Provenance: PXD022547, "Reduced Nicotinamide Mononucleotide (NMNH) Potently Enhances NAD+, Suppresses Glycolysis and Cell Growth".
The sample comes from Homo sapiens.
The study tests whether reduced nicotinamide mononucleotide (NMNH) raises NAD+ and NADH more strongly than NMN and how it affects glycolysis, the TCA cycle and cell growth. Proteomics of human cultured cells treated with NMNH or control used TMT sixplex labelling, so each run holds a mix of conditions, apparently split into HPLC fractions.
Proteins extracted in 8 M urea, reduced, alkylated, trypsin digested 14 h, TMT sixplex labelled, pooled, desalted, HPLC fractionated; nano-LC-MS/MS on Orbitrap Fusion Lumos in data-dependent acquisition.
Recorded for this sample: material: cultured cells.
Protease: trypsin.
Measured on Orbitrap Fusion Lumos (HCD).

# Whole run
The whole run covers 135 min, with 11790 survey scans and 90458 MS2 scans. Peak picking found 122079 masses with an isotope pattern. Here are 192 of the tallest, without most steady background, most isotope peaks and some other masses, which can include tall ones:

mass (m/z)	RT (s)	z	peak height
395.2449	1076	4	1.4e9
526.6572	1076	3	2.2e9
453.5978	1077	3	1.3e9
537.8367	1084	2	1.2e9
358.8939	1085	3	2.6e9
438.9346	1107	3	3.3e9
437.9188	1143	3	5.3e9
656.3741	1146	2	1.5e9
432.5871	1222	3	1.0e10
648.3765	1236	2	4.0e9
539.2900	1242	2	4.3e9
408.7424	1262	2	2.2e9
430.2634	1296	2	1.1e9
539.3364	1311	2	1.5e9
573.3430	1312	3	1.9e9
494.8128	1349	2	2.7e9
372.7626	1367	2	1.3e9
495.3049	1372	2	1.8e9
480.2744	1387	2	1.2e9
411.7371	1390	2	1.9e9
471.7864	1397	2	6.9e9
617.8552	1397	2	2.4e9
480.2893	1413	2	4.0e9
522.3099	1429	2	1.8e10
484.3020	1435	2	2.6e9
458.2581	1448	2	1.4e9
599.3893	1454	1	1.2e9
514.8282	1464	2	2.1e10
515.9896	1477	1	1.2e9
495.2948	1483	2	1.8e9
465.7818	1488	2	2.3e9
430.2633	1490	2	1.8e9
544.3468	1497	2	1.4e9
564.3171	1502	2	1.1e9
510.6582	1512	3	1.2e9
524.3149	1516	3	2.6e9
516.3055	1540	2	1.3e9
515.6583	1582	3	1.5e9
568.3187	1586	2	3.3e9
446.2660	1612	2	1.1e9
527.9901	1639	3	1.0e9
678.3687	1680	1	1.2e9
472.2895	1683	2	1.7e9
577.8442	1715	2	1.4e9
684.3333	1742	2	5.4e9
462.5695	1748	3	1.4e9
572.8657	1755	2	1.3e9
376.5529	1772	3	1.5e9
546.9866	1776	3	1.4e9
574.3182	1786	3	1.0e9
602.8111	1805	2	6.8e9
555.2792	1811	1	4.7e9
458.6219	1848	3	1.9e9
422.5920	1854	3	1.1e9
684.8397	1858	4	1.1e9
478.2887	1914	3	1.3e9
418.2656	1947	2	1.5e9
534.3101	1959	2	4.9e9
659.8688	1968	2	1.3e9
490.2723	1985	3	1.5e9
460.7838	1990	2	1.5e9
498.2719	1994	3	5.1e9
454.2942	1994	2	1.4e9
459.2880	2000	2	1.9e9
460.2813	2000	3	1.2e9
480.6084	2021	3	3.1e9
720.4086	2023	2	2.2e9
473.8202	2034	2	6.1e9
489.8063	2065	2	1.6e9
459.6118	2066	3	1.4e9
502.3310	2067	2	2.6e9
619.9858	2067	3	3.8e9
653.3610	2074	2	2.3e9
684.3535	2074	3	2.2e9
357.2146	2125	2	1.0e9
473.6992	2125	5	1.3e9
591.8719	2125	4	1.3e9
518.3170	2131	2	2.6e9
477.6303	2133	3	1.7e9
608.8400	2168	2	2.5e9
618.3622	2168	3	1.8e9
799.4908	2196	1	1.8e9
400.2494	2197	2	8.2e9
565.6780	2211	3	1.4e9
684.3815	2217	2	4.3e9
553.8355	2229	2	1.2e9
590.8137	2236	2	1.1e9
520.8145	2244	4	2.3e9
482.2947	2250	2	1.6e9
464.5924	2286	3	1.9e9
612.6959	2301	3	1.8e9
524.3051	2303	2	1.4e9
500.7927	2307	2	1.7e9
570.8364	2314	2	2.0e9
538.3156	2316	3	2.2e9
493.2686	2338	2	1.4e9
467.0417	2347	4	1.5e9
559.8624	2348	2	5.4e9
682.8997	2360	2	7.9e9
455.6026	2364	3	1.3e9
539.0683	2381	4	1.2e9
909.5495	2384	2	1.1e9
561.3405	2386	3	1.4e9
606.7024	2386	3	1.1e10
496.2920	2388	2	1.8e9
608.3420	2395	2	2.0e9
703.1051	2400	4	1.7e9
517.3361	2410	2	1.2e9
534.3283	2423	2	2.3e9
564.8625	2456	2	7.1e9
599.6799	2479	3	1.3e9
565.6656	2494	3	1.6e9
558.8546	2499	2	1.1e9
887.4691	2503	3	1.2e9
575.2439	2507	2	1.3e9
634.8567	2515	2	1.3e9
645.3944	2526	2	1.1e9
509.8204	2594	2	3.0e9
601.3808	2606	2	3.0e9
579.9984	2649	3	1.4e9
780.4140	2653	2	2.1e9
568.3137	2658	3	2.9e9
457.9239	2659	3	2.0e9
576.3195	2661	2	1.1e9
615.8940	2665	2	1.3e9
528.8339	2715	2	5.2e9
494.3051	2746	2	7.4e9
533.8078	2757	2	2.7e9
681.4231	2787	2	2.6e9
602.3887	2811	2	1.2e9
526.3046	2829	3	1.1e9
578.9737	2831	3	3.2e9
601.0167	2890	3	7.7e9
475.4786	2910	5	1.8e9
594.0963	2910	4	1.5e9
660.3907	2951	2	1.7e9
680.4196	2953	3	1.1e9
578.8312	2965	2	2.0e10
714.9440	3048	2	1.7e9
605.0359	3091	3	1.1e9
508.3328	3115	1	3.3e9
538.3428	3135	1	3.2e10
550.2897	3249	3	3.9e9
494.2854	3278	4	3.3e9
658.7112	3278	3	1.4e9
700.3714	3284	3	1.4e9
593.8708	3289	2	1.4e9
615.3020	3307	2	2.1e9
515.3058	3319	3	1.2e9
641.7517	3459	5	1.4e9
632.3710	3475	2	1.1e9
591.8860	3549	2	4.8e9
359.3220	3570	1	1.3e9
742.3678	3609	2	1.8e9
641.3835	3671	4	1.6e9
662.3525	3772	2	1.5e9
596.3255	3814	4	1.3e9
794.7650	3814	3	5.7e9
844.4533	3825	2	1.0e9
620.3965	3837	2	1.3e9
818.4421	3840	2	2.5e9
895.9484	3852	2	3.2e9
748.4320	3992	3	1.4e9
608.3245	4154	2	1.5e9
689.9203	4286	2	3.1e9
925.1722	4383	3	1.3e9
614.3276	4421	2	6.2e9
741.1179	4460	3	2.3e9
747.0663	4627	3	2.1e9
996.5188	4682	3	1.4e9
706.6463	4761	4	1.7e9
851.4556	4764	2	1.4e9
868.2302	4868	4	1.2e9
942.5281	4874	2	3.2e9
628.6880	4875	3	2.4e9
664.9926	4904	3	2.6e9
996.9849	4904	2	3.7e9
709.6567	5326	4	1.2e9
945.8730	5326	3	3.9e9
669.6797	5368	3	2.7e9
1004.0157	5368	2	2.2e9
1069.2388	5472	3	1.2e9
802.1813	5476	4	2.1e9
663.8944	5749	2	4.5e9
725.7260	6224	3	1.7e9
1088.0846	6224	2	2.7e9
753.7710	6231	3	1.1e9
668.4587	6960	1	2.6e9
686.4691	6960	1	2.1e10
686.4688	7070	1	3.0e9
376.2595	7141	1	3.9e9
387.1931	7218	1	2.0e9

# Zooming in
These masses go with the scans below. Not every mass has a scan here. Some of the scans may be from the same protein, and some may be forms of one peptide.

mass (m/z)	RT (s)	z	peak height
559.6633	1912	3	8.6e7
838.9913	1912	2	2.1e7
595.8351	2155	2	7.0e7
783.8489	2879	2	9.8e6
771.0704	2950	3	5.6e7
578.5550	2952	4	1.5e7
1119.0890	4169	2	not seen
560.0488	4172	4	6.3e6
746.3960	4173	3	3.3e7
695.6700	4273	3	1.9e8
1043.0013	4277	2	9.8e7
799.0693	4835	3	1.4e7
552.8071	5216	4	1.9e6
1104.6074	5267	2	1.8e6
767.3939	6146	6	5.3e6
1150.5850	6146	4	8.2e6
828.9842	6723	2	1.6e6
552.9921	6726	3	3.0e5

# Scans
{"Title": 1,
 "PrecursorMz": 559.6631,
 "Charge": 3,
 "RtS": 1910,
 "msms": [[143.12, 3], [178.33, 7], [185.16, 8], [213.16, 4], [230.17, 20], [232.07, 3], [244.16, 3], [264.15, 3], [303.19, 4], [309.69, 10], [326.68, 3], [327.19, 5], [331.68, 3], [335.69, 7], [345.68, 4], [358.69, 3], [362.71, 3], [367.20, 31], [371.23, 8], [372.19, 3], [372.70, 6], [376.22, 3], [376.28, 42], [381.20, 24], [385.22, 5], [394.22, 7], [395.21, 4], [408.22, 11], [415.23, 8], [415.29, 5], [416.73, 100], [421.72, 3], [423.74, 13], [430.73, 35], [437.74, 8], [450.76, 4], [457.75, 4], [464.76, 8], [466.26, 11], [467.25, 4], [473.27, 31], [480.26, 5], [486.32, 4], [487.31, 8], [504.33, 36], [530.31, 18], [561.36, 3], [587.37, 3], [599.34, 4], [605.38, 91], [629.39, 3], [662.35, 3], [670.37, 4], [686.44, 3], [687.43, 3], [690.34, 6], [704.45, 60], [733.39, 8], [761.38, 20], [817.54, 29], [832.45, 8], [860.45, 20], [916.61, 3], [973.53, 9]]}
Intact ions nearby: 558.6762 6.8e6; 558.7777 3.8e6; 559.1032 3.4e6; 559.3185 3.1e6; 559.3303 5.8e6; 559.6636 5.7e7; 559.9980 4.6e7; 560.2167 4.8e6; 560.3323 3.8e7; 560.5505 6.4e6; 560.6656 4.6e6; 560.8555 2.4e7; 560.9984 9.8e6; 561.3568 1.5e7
Proposed peptide: GK(+229.16)DC(+57.02)AVIVTQK(+229.16)
ID confidence: 0.99
From: Proteasome subunit alpha type-6 (PSMA6, P60900)
Peak identities:
int(VI-28)	185.16
int(VI)	213.16
cleaved tag	230.17
int(C(+57.02)A)	232.07
y2-17^2	244.16
y3^2	303.19
b4^2	345.68
b5-18^2	372.19
y1	376.28
b5^2	381.20
b2	415.29
b6-18^2	421.72
b6^2	430.73
y2-18	486.32
y2-17	487.31
y2	504.33
b3	530.31
y3-18	587.37
y3	605.38
a4	662.35
y4-18	686.44
y4-17	687.43
b4	690.34
y4	704.45
a5	733.39
b5	761.38
y5	817.54
a6	832.45
b6	860.45
y6	916.61
b7	973.53

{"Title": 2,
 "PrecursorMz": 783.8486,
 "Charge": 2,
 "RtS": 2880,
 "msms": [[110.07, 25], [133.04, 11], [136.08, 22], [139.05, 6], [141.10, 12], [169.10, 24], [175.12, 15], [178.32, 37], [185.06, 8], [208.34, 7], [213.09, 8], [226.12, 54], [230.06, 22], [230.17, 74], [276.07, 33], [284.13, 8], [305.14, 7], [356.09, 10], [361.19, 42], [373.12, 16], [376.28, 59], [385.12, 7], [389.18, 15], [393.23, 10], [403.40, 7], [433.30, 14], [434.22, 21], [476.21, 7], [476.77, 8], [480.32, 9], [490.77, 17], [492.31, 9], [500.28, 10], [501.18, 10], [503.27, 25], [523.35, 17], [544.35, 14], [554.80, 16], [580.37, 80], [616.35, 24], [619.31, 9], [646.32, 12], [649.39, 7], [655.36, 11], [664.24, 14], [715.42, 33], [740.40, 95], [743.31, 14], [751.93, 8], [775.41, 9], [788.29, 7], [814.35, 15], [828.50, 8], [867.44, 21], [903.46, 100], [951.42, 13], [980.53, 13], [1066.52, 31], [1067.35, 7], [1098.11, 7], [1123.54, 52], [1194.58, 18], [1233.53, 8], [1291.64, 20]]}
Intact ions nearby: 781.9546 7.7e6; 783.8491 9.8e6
Proposed peptide: C(+57.02)DPAGYYC(+57.02)GFK(+229.16)
ID confidence: 0.99
From: Proteasome subunit alpha type-6 (PSMA6, P60900)
Peak identities:
a1	133.04
imm Y	136.08
int(PA-28)	141.10
int(PA)	169.10
int(DP)	213.09
int(PAG)	226.12
cleaved tag	230.17
b2	276.07
int(DPA)	284.13
b3	373.12
y1	376.28
int(PAGY)	389.18
b5	501.18
y2	523.35
y3	580.37
y9^2	646.32
b6	664.24
y4	740.40
y5	903.46
y6	1066.52
y7	1123.54
y8	1194.58
y9	1291.64

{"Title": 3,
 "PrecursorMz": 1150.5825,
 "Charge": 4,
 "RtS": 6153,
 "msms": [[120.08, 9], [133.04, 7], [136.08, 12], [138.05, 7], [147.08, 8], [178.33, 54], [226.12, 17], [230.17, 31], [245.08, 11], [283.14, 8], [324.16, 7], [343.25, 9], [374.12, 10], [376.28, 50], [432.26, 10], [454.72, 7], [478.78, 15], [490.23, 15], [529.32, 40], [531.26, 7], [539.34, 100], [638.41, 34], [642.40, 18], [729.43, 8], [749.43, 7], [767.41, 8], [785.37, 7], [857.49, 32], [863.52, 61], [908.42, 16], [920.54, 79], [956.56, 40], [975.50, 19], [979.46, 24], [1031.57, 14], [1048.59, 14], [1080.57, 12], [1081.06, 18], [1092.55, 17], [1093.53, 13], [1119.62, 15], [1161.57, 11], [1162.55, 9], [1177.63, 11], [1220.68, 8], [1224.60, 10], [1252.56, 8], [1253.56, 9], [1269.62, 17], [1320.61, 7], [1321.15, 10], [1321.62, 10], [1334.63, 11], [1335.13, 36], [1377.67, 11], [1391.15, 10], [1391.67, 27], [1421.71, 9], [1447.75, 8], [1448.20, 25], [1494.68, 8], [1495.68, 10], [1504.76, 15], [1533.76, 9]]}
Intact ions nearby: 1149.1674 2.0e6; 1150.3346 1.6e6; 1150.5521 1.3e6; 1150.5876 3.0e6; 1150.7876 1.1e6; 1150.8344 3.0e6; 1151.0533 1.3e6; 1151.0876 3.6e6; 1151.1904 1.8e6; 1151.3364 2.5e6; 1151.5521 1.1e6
Proposed peptide: unassigned

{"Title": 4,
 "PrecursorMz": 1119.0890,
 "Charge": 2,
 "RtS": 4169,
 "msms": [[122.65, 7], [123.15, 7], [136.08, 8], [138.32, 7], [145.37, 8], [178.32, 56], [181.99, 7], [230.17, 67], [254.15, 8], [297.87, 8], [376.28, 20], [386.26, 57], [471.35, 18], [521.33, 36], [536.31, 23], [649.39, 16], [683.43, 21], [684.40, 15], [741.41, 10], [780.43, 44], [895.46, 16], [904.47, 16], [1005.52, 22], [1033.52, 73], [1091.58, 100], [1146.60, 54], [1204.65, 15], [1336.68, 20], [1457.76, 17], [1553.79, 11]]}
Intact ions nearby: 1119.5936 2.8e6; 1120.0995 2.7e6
Proposed peptide: YK(+229.16)YGYEIPVDMLC(+57.02)K(+229.16)
ID confidence: 0.99
From: Proteasome subunit alpha type-6 (PSMA6, P60900)
Peak identities:
imm Y	136.08
cleaved tag	230.17
y1	376.28
b2	521.33
y2	536.31
y3	649.39
b3	684.40
b4	741.41
y4	780.43
y5	895.46
b5	904.47
a6	1005.52
b6	1033.52
y7	1091.58
b7	1146.60
y8	1204.65
b10	1457.76
y11	1553.79

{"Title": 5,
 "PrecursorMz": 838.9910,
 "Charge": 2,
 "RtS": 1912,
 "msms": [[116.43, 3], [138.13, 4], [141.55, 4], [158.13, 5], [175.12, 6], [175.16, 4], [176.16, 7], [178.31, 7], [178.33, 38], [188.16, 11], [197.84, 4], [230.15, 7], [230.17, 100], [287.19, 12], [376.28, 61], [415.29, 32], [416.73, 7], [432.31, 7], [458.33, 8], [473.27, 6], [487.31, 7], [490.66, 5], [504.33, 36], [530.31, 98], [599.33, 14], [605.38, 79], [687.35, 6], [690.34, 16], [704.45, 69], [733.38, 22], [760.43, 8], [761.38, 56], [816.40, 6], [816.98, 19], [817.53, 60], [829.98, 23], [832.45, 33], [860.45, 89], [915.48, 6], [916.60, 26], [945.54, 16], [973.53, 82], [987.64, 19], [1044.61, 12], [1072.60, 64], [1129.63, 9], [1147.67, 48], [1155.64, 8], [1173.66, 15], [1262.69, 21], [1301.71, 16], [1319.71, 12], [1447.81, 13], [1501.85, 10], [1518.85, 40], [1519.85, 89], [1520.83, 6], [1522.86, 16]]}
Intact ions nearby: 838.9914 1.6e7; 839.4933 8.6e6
The same neutral mass as scan 1, in a different charge state and at about the same time. The peaks in common include scan 1's b6, b7, y1, y2, y3, y4, y5 and y6.
Proposed peptide: GK(+229.16)DC(+57.02)AVIVTQK(+229.16)
ID confidence: 0.99
From: Proteasome subunit alpha type-6 (PSMA6, P60900)
Peak identities:
cleaved tag	230.17
y1	376.28
b2	415.29
y2-17	487.31
y2	504.33
b3	530.31
y3	605.38
b4	690.34
y4	704.45
a5	733.38
b5	761.38
y5	817.53
precursor-18^2	829.98
a6	832.45
b6	860.45
y6	916.60
a7	945.54
b7	973.53
y7	987.64
a8	1044.61
b8	1072.60
y8	1147.67
b9-18	1155.64
b9	1173.66
y9	1262.69
b10	1301.71

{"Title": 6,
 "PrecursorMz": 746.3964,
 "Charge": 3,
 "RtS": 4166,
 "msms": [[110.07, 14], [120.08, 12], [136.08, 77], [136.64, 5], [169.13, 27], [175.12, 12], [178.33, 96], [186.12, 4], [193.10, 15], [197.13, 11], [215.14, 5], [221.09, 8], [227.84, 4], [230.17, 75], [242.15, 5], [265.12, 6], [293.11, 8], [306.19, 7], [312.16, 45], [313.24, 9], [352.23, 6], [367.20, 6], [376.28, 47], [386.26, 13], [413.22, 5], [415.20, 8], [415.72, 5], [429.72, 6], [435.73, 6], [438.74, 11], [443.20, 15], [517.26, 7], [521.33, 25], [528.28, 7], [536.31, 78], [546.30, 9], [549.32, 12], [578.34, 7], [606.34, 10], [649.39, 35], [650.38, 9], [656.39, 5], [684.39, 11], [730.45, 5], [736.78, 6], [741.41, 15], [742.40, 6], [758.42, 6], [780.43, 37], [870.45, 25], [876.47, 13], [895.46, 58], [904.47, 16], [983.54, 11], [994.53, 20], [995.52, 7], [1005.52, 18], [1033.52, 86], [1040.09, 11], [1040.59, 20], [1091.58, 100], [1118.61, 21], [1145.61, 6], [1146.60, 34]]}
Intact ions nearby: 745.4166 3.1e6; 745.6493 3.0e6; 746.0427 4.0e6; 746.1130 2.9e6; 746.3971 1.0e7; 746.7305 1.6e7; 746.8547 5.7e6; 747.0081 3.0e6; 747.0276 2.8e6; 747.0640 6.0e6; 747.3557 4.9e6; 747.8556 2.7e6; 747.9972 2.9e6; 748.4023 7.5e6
The same neutral mass as scan 4, at another charge and at about the same time. The peaks in common include scan 4's b6, b7, y1, y2, y3, y4, y5 and y7.
Proposed peptide: YK(+229.16)YGYEIPVDMLC(+57.02)K(+229.16)
ID confidence: 0.99
From: Proteasome subunit alpha type-6 (PSMA6, P60900)
Peak identities:
imm Y	136.08
int(PV-28)	169.13
int(YG-28)	193.10
int(PV)	197.13
int(YG)	221.09
cleaved tag	230.17
int(YE-28)	265.12
int(YE)	293.11
int(PVD)	312.16
y1	376.28
int(PVDM)	443.20
b6^2	517.26
b2	521.33
y2	536.31
y7^2	546.30
y3	649.39
b3	684.39
b4	741.41
y4	780.43
y5	895.46
b5	904.47
y6	994.53
a6	1005.52
b6	1033.52
y7	1091.58
a7	1118.61
b7	1146.60

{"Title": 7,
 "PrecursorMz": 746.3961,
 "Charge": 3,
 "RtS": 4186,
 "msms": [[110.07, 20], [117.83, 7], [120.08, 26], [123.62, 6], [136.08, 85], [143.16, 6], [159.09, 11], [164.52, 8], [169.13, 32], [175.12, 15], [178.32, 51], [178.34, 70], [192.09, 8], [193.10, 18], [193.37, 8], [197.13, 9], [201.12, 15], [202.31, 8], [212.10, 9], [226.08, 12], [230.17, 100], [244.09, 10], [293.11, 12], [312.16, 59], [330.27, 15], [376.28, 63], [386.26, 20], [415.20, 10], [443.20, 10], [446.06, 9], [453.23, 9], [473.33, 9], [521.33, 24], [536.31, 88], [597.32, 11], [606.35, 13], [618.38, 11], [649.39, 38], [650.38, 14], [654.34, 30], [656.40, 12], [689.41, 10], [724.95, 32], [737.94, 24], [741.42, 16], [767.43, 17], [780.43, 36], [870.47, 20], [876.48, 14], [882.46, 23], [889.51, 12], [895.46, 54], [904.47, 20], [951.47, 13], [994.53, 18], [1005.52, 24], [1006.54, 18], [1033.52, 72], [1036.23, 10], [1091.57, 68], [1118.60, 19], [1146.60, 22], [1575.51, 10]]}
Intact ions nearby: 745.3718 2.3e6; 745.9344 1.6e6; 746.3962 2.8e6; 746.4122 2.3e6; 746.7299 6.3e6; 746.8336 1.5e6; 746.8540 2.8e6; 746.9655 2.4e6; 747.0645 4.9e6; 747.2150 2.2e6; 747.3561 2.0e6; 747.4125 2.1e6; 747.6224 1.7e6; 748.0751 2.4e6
Same precursor as scan 6 and at about the same time. Shared peaks include that scan's b7, y1, y2, y3, y4, y5, y6 and y7.
Proposed peptide: YK(+229.16)YGYEIPVDMLC(+57.02)K(+229.16)
ID confidence: 0.99
From: Proteasome subunit alpha type-6 (PSMA6, P60900)
Peak identities:
imm Y	136.08
cleaved tag	230.17
int(PVD)	312.16
y1	376.28
int(PVDM)	443.20
b2	521.33
y2	536.31
y3	649.39
a3	656.40
b4	741.42
y4	780.43
a5	876.48
y5	895.46
b5	904.47
y6	994.53
a6	1005.52
b6	1033.52
y7	1091.57
b7	1146.60

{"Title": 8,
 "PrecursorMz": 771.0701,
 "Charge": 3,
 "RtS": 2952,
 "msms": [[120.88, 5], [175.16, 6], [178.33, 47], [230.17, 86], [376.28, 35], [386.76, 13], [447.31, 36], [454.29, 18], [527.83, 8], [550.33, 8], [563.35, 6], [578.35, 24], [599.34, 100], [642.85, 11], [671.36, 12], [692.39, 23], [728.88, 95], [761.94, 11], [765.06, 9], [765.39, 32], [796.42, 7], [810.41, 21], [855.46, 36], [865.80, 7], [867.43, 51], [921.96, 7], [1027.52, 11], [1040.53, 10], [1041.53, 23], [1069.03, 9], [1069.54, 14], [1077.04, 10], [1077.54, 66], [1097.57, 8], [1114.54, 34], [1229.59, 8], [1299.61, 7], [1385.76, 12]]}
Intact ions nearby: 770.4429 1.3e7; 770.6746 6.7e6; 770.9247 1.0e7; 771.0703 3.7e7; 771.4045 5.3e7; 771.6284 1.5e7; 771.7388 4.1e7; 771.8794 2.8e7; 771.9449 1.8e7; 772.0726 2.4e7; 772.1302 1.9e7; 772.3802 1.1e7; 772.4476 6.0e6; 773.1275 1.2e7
Proposed peptide: (+229.16)-GQK(+229.16)YFDSGDYNMAK(+229.16)
ID confidence: 0.99
From: Alpha-endosulfine (ENSA, O43768) (or a close relative)
Peak identities:
cleaved tag	230.17
y1	376.28
b3^2	386.76
y2	447.31
y3	578.35
b6^2	599.34
b7^2	642.85
b8^2	671.36
y4	692.39
b9^2	728.88
precursor-18^3	765.06
precursor-17^3	765.39
b10^2	810.41
y5	855.46
b11^2	867.43
y7	1027.52
y8	1114.54
y9	1229.59

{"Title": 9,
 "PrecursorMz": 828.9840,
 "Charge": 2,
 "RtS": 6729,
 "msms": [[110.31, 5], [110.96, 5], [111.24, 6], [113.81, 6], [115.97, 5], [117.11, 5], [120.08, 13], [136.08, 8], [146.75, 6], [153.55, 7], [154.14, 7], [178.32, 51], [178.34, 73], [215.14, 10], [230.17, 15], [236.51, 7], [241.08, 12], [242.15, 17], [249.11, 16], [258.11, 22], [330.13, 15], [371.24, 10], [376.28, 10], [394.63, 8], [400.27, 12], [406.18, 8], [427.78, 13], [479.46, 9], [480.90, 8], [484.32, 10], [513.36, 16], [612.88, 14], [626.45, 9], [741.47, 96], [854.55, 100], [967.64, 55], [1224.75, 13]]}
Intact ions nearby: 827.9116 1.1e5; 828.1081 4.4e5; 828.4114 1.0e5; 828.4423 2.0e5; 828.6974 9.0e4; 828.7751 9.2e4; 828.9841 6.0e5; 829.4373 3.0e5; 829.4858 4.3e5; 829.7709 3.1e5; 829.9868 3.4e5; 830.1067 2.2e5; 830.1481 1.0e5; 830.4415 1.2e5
Proposed peptide: (+229.16)-AVILDLLQEALTE
ID confidence: 0.99
From: tRNA N6-adenosine threonylcarbamoyltransferase (OSGEP, Q9NPF4)
Peak identities:
int(LT)	215.14
cleaved tag	230.17
int(LQ)	242.15
y2	249.11
int(QE)	258.11
b2	400.27
b3	513.36
b4	626.45
b5	741.47
b6	854.55
b7	967.64
b9	1224.75

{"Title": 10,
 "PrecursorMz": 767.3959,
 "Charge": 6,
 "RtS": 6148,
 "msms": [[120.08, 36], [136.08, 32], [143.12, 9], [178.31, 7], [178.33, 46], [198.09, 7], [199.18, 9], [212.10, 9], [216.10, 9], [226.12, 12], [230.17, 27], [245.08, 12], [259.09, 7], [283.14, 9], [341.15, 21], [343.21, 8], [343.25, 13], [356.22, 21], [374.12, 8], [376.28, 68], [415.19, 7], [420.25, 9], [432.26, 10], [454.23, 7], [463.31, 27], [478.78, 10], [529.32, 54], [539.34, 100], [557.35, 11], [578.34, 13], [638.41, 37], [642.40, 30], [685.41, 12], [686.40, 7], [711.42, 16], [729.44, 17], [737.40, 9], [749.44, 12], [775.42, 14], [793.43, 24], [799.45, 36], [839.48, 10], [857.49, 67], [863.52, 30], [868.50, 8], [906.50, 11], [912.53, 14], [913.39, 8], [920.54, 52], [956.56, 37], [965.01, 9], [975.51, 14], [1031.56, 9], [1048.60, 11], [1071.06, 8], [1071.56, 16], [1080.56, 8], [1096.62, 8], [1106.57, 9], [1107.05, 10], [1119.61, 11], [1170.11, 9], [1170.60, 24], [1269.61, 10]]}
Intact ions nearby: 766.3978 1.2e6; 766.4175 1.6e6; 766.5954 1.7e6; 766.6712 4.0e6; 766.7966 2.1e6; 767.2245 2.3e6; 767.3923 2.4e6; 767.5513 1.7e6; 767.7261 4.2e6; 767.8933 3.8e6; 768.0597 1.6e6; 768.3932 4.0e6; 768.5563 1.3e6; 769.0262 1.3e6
Proposed peptide: (+229.16)-IADISQVYTQNAEMRPLGC(+57.02)C(+57.02)MILIGIDEEQGPQVYK(+229.16) via the M+1 peak
ID confidence: 0.90
From: Proteasome subunit alpha type-6 (PSMA6, P60900)
Peak identities:
imm Y	136.08
int(SQ-18)	198.09
int(SQ)	216.10
int(PQ)	226.12
cleaved tag	230.17
int(DE)	245.08
int(EE)	259.09
int(QGP)	283.14
b1	343.25
int(DEE)	374.12
y1	376.28
y5^2	432.26
b3	529.32
y2	539.34
y3	638.41
b4	642.40
b5-18	711.42
b5	729.44
y4-17	749.44
b6-18	839.48
b6	857.49
y5	863.52
y6	920.54
b7	956.56
b15^2	975.51
y16^2	1031.56
y7	1048.60
b17-18^2	1071.56
b17^2	1080.56

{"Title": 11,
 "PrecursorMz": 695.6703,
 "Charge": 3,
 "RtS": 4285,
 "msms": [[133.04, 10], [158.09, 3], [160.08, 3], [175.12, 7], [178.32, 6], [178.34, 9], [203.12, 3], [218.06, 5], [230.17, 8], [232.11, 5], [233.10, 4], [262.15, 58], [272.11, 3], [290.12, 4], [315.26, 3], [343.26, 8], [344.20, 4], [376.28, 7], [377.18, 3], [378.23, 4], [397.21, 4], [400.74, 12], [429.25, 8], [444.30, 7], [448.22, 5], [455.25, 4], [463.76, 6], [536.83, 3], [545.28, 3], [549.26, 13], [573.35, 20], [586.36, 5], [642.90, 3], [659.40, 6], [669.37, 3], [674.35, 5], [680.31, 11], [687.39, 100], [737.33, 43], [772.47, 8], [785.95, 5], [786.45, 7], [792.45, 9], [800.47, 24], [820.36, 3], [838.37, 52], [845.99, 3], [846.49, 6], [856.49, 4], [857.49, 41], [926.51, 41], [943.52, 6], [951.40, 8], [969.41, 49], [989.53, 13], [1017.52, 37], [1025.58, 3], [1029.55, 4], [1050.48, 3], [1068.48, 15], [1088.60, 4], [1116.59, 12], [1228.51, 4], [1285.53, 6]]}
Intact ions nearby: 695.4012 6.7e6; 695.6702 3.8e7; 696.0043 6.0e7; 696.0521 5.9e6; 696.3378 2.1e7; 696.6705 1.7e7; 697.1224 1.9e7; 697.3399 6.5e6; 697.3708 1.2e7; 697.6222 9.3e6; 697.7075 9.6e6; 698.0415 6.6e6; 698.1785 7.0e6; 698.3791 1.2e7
Proposed peptide: (+229.16)-ITENIGC(+57.02)VMTGMTADSR
ID confidence: 0.99
From: Proteasome subunit alpha type-6 (PSMA6, P60900)
Peak identities:
imm C(cam)	133.04
y1-17	158.09
y1	175.12
int(GC(+57.02))	218.06
cleaved tag	230.17
int(MT)	233.10
y2	262.15
int(MTG-18)	272.11
int(MTG)	290.12
a1	315.26
b1	343.26
y3	377.18
b2	444.30
y4	448.22
y5	549.26
b3	573.35
a4	659.40
b4-18	669.37
y6	680.31
b4	687.39
y7	737.33
b5	800.47
y8-18	820.36
y8	838.37
b6	857.49
y9-18	951.40
y9	969.41
a7	989.53
b7	1017.52
y10	1068.48
a8	1088.60
b8	1116.59
y11	1228.51
y12	1285.53

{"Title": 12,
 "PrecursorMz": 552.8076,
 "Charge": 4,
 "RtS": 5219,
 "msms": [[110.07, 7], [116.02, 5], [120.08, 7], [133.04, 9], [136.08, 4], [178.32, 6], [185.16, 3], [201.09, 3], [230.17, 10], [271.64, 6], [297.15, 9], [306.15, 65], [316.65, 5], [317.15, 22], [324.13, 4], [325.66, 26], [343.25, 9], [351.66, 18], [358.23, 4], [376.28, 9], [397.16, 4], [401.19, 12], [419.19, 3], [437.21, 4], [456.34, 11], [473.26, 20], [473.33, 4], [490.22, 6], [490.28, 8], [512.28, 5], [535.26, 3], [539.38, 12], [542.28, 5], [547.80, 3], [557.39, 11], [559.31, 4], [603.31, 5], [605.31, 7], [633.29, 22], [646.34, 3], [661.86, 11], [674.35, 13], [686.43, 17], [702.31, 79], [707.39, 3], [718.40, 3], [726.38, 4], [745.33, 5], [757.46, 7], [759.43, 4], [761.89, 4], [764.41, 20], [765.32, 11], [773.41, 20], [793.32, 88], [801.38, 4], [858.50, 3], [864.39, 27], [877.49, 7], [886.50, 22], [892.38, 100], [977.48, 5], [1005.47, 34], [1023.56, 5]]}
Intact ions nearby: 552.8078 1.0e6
Proposed peptide: (+229.16)-ILTEAEIDAHLVALAERD
ID confidence: 0.99
From: Proteasome subunit alpha type-6 (PSMA6, P60900)
Peak identities:
imm H	110.07
cleaved tag	230.17
int(DAH)	324.13
b1	343.25
y3	419.19
int(IDAH)	437.21
b2	456.34
y4	490.22
y9^2	512.28
b3-18	539.38
y10^2	547.80
b3	557.39
y5	603.31
y11^2	605.31
b10^2	661.86
y6	674.35
b4	686.43
b11^2	718.40
y13^2	726.38
b5	757.46
y14^2	761.89
y7	773.41
b6	886.50
y9	1023.56

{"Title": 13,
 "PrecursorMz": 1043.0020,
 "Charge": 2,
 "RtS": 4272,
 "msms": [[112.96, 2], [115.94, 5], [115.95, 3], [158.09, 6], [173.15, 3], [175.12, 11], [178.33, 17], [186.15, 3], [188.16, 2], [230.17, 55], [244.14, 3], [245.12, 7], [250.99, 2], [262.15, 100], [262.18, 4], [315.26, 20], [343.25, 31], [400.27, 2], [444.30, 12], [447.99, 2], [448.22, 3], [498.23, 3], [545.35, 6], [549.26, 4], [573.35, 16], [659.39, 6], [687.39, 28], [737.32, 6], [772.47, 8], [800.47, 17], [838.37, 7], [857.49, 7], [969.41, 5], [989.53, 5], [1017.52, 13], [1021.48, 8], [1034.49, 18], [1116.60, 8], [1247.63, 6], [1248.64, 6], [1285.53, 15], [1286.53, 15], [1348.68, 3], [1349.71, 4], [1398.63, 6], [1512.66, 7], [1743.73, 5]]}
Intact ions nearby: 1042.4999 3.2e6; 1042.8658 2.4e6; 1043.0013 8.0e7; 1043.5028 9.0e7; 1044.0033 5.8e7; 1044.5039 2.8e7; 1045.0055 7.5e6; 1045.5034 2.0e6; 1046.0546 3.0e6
The same neutral mass as scan 11, at another charge and at about the same time. Recurring here: scan 11's y1, y2, y4, y5, y7, y8, y9 and y12.
Proposed peptide: (+229.16)-ITENIGC(+57.02)VMTGMTADSR
ID confidence: 0.99
From: Proteasome subunit alpha type-6 (PSMA6, P60900)
Peak identities:
y1-17	158.09
y1	175.12
cleaved tag	230.17
y2-18	244.14
y2-17	245.12
y2	262.15
a1	315.26
b1	343.25
b2	444.30
y4	448.22
a3	545.35
y5	549.26
b3	573.35
a4	659.39
b4	687.39
y7	737.32
a5	772.47
b5	800.47
y8	838.37
b6	857.49
y9	969.41
a7	989.53
b7	1017.52
precursor-17^2	1034.49
b8	1116.60
b9	1247.63
b9 iso1	1248.64
y12	1285.53
y12 iso1	1286.53
b10	1348.68
y13	1398.63
y14	1512.66

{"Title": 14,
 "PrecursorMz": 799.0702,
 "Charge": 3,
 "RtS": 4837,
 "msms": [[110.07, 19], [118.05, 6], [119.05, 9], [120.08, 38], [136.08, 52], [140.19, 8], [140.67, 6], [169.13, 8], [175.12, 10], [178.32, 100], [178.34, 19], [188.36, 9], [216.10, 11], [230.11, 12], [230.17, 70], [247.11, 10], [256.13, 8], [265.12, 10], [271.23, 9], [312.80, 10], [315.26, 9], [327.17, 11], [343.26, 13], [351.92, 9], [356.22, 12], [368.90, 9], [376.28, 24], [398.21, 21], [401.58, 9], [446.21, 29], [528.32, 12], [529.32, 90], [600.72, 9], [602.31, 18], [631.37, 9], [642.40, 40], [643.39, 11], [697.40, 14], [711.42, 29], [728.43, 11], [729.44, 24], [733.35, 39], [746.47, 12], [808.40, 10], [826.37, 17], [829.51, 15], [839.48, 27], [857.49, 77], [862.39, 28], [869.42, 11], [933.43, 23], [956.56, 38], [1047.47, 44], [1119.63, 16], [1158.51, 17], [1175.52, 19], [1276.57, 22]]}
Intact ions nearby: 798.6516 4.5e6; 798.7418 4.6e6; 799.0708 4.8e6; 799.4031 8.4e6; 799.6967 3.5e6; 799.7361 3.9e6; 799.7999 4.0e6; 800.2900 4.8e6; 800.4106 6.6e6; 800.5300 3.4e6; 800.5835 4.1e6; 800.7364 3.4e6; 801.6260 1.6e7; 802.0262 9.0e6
Proposed peptide: (+229.16)-IADISQVYTQNAEMRPLGC(+57.02)
ID confidence: 0.99
From: Proteasome subunit alpha type-6 (PSMA6, P60900)
Peak identities:
imm Y	136.08
int(SQ)	216.10
int(TQ)	230.11
cleaved tag	230.17
int(YT-18)	247.11
int(YT)	265.12
a1	315.26
b1	343.26
y4	446.21
b3	529.32
y5	602.31
b4	642.40
b5-18	711.42
b5	729.44
y6	733.35
b6-18	839.48
b6	857.49
y7	862.39
y8	933.43
b7	956.56
y9	1047.47
b8	1119.63
y10-17	1158.51
y10	1175.52
y11	1276.57

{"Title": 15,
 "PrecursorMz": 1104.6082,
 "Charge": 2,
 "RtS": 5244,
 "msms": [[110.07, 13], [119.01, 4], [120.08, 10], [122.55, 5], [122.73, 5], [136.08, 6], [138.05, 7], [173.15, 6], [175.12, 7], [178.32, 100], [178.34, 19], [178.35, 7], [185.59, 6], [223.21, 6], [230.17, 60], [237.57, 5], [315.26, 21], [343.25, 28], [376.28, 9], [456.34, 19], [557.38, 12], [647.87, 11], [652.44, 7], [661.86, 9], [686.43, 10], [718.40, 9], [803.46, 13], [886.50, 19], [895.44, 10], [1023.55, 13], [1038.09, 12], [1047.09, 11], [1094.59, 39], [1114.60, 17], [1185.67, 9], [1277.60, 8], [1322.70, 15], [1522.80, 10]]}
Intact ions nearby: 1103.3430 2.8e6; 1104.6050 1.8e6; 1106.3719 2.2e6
The same neutral mass as scan 12, at another charge and at about the same time. Shared peaks include that scan's b1, b2, b3, b4, b6, b10^2, b11^2 and y9.
Proposed peptide: (+229.16)-ILTEAEIDAHLVALAERD
ID confidence: 0.99
From: Proteasome subunit alpha type-6 (PSMA6, P60900)
Peak identities:
imm H	110.07
cleaved tag	230.17
a1	315.26
b1	343.25
b2	456.34
b3	557.38
b10^2	661.86
b4	686.43
b11^2	718.40
b13^2	803.46
b6	886.50
y9	1023.55
b17^2	1038.09
y10	1094.59
b8	1114.60
b9	1185.67
b10	1322.70
y14	1522.80

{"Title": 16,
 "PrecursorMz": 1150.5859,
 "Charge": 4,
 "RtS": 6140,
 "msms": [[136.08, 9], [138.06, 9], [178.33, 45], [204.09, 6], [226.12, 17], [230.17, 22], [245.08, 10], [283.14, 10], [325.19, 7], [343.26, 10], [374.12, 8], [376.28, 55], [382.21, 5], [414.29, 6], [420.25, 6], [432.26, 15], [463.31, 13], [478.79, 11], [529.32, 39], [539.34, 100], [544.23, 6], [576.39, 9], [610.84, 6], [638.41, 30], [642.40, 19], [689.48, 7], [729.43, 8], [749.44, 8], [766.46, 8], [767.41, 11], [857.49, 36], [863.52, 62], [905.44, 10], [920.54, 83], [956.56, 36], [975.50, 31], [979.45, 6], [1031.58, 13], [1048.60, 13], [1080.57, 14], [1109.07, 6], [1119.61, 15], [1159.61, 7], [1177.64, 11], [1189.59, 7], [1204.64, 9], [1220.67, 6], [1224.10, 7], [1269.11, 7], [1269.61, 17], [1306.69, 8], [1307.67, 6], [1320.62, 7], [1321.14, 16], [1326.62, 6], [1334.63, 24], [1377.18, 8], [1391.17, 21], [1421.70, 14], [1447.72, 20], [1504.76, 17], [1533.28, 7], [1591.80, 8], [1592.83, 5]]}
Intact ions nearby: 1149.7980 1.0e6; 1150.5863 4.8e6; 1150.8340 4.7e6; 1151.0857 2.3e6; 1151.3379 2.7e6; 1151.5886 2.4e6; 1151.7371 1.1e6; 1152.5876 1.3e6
Proposed peptide: (+229.16)-IADISQVYTQNAEMRPLGC(+57.02)C(+57.02)MILIGIDEEQGPQVYK(+229.16) via the M+1 peak
ID confidence: 0.99
From: Proteasome subunit alpha type-6 (PSMA6, P60900)
Peak identities:
imm Y	136.08
int(PQ)	226.12
cleaved tag	230.17
int(DE)	245.08
int(QGP)	283.14
int(PQV)	325.19
b1	343.26
int(DEE)	374.12
y1	376.28
int(GPQV)	382.21
b2	414.29
y5^2	432.26
b3	529.32
y2	539.34
y3	638.41
b4	642.40
b5	729.43
y4-17	749.44
y4	766.46
b6	857.49
y5	863.52
y6	920.54
b7	956.56
b15^2	975.50
y7	1048.60
b17^2	1080.57
y8	1177.64
b9	1220.67
b20^2	1269.11
b20^2 iso1	1269.61
y9	1306.69
b21^2	1334.63
b22^2	1391.17
y10	1421.70
b23^2	1447.72

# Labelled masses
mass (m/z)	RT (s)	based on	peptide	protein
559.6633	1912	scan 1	GK(+229.16)DC(+57.02)AVIVTQK(+229.16)	PSMA6
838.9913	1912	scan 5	GK(+229.16)DC(+57.02)AVIVTQK(+229.16)	PSMA6
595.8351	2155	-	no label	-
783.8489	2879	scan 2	C(+57.02)DPAGYYC(+57.02)GFK(+229.16)	PSMA6
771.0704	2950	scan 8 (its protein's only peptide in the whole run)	(+229.16)-GQK(+229.16)YFDSGDYNMAK(+229.16)	ENSA (or a close relative) (rests on one peptide)
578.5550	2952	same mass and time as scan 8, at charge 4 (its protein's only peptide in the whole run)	(+229.16)-GQK(+229.16)YFDSGDYNMAK(+229.16)	ENSA (or a close relative) (rests on one peptide)
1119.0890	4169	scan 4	YK(+229.16)YGYEIPVDMLC(+57.02)K(+229.16)	PSMA6
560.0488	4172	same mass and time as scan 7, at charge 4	YK(+229.16)YGYEIPVDMLC(+57.02)K(+229.16)	PSMA6
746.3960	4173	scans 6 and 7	YK(+229.16)YGYEIPVDMLC(+57.02)K(+229.16)	PSMA6
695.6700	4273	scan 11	(+229.16)-ITENIGC(+57.02)VMTGMTADSR	PSMA6
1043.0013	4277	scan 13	(+229.16)-ITENIGC(+57.02)VMTGMTADSR	PSMA6
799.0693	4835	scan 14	(+229.16)-IADISQVYTQNAEMRPLGC(+57.02)	PSMA6
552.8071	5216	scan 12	(+229.16)-ILTEAEIDAHLVALAERD	PSMA6
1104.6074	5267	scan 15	(+229.16)-ILTEAEIDAHLVALAERD	PSMA6
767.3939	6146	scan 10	(+229.16)-IADISQVYTQNAEMRPLGC(+57.02)C(+57.02)MILIGIDEEQGPQVYK(+229.16) via the M+1 peak	PSMA6
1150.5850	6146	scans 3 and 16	(+229.16)-IADISQVYTQNAEMRPLGC(+57.02)C(+57.02)MILIGIDEEQGPQVYK(+229.16) via the M+1 peak	PSMA6
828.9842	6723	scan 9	(+229.16)-AVILDLLQEALTE	OSGEP
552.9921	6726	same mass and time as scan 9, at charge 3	(+229.16)-AVILDLLQEALTE	OSGEP

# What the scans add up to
- Scans 1, 2, 4, 5, 6, 7, 10, 11, 12, 13, 14, 15 and 16: 7 peptides of Proteasome subunit alpha type-6 (PSMA6, P60900). These scans cover residues 44-54, 72-88, 103-116, 118-164 and 229-246 of its 246 residues.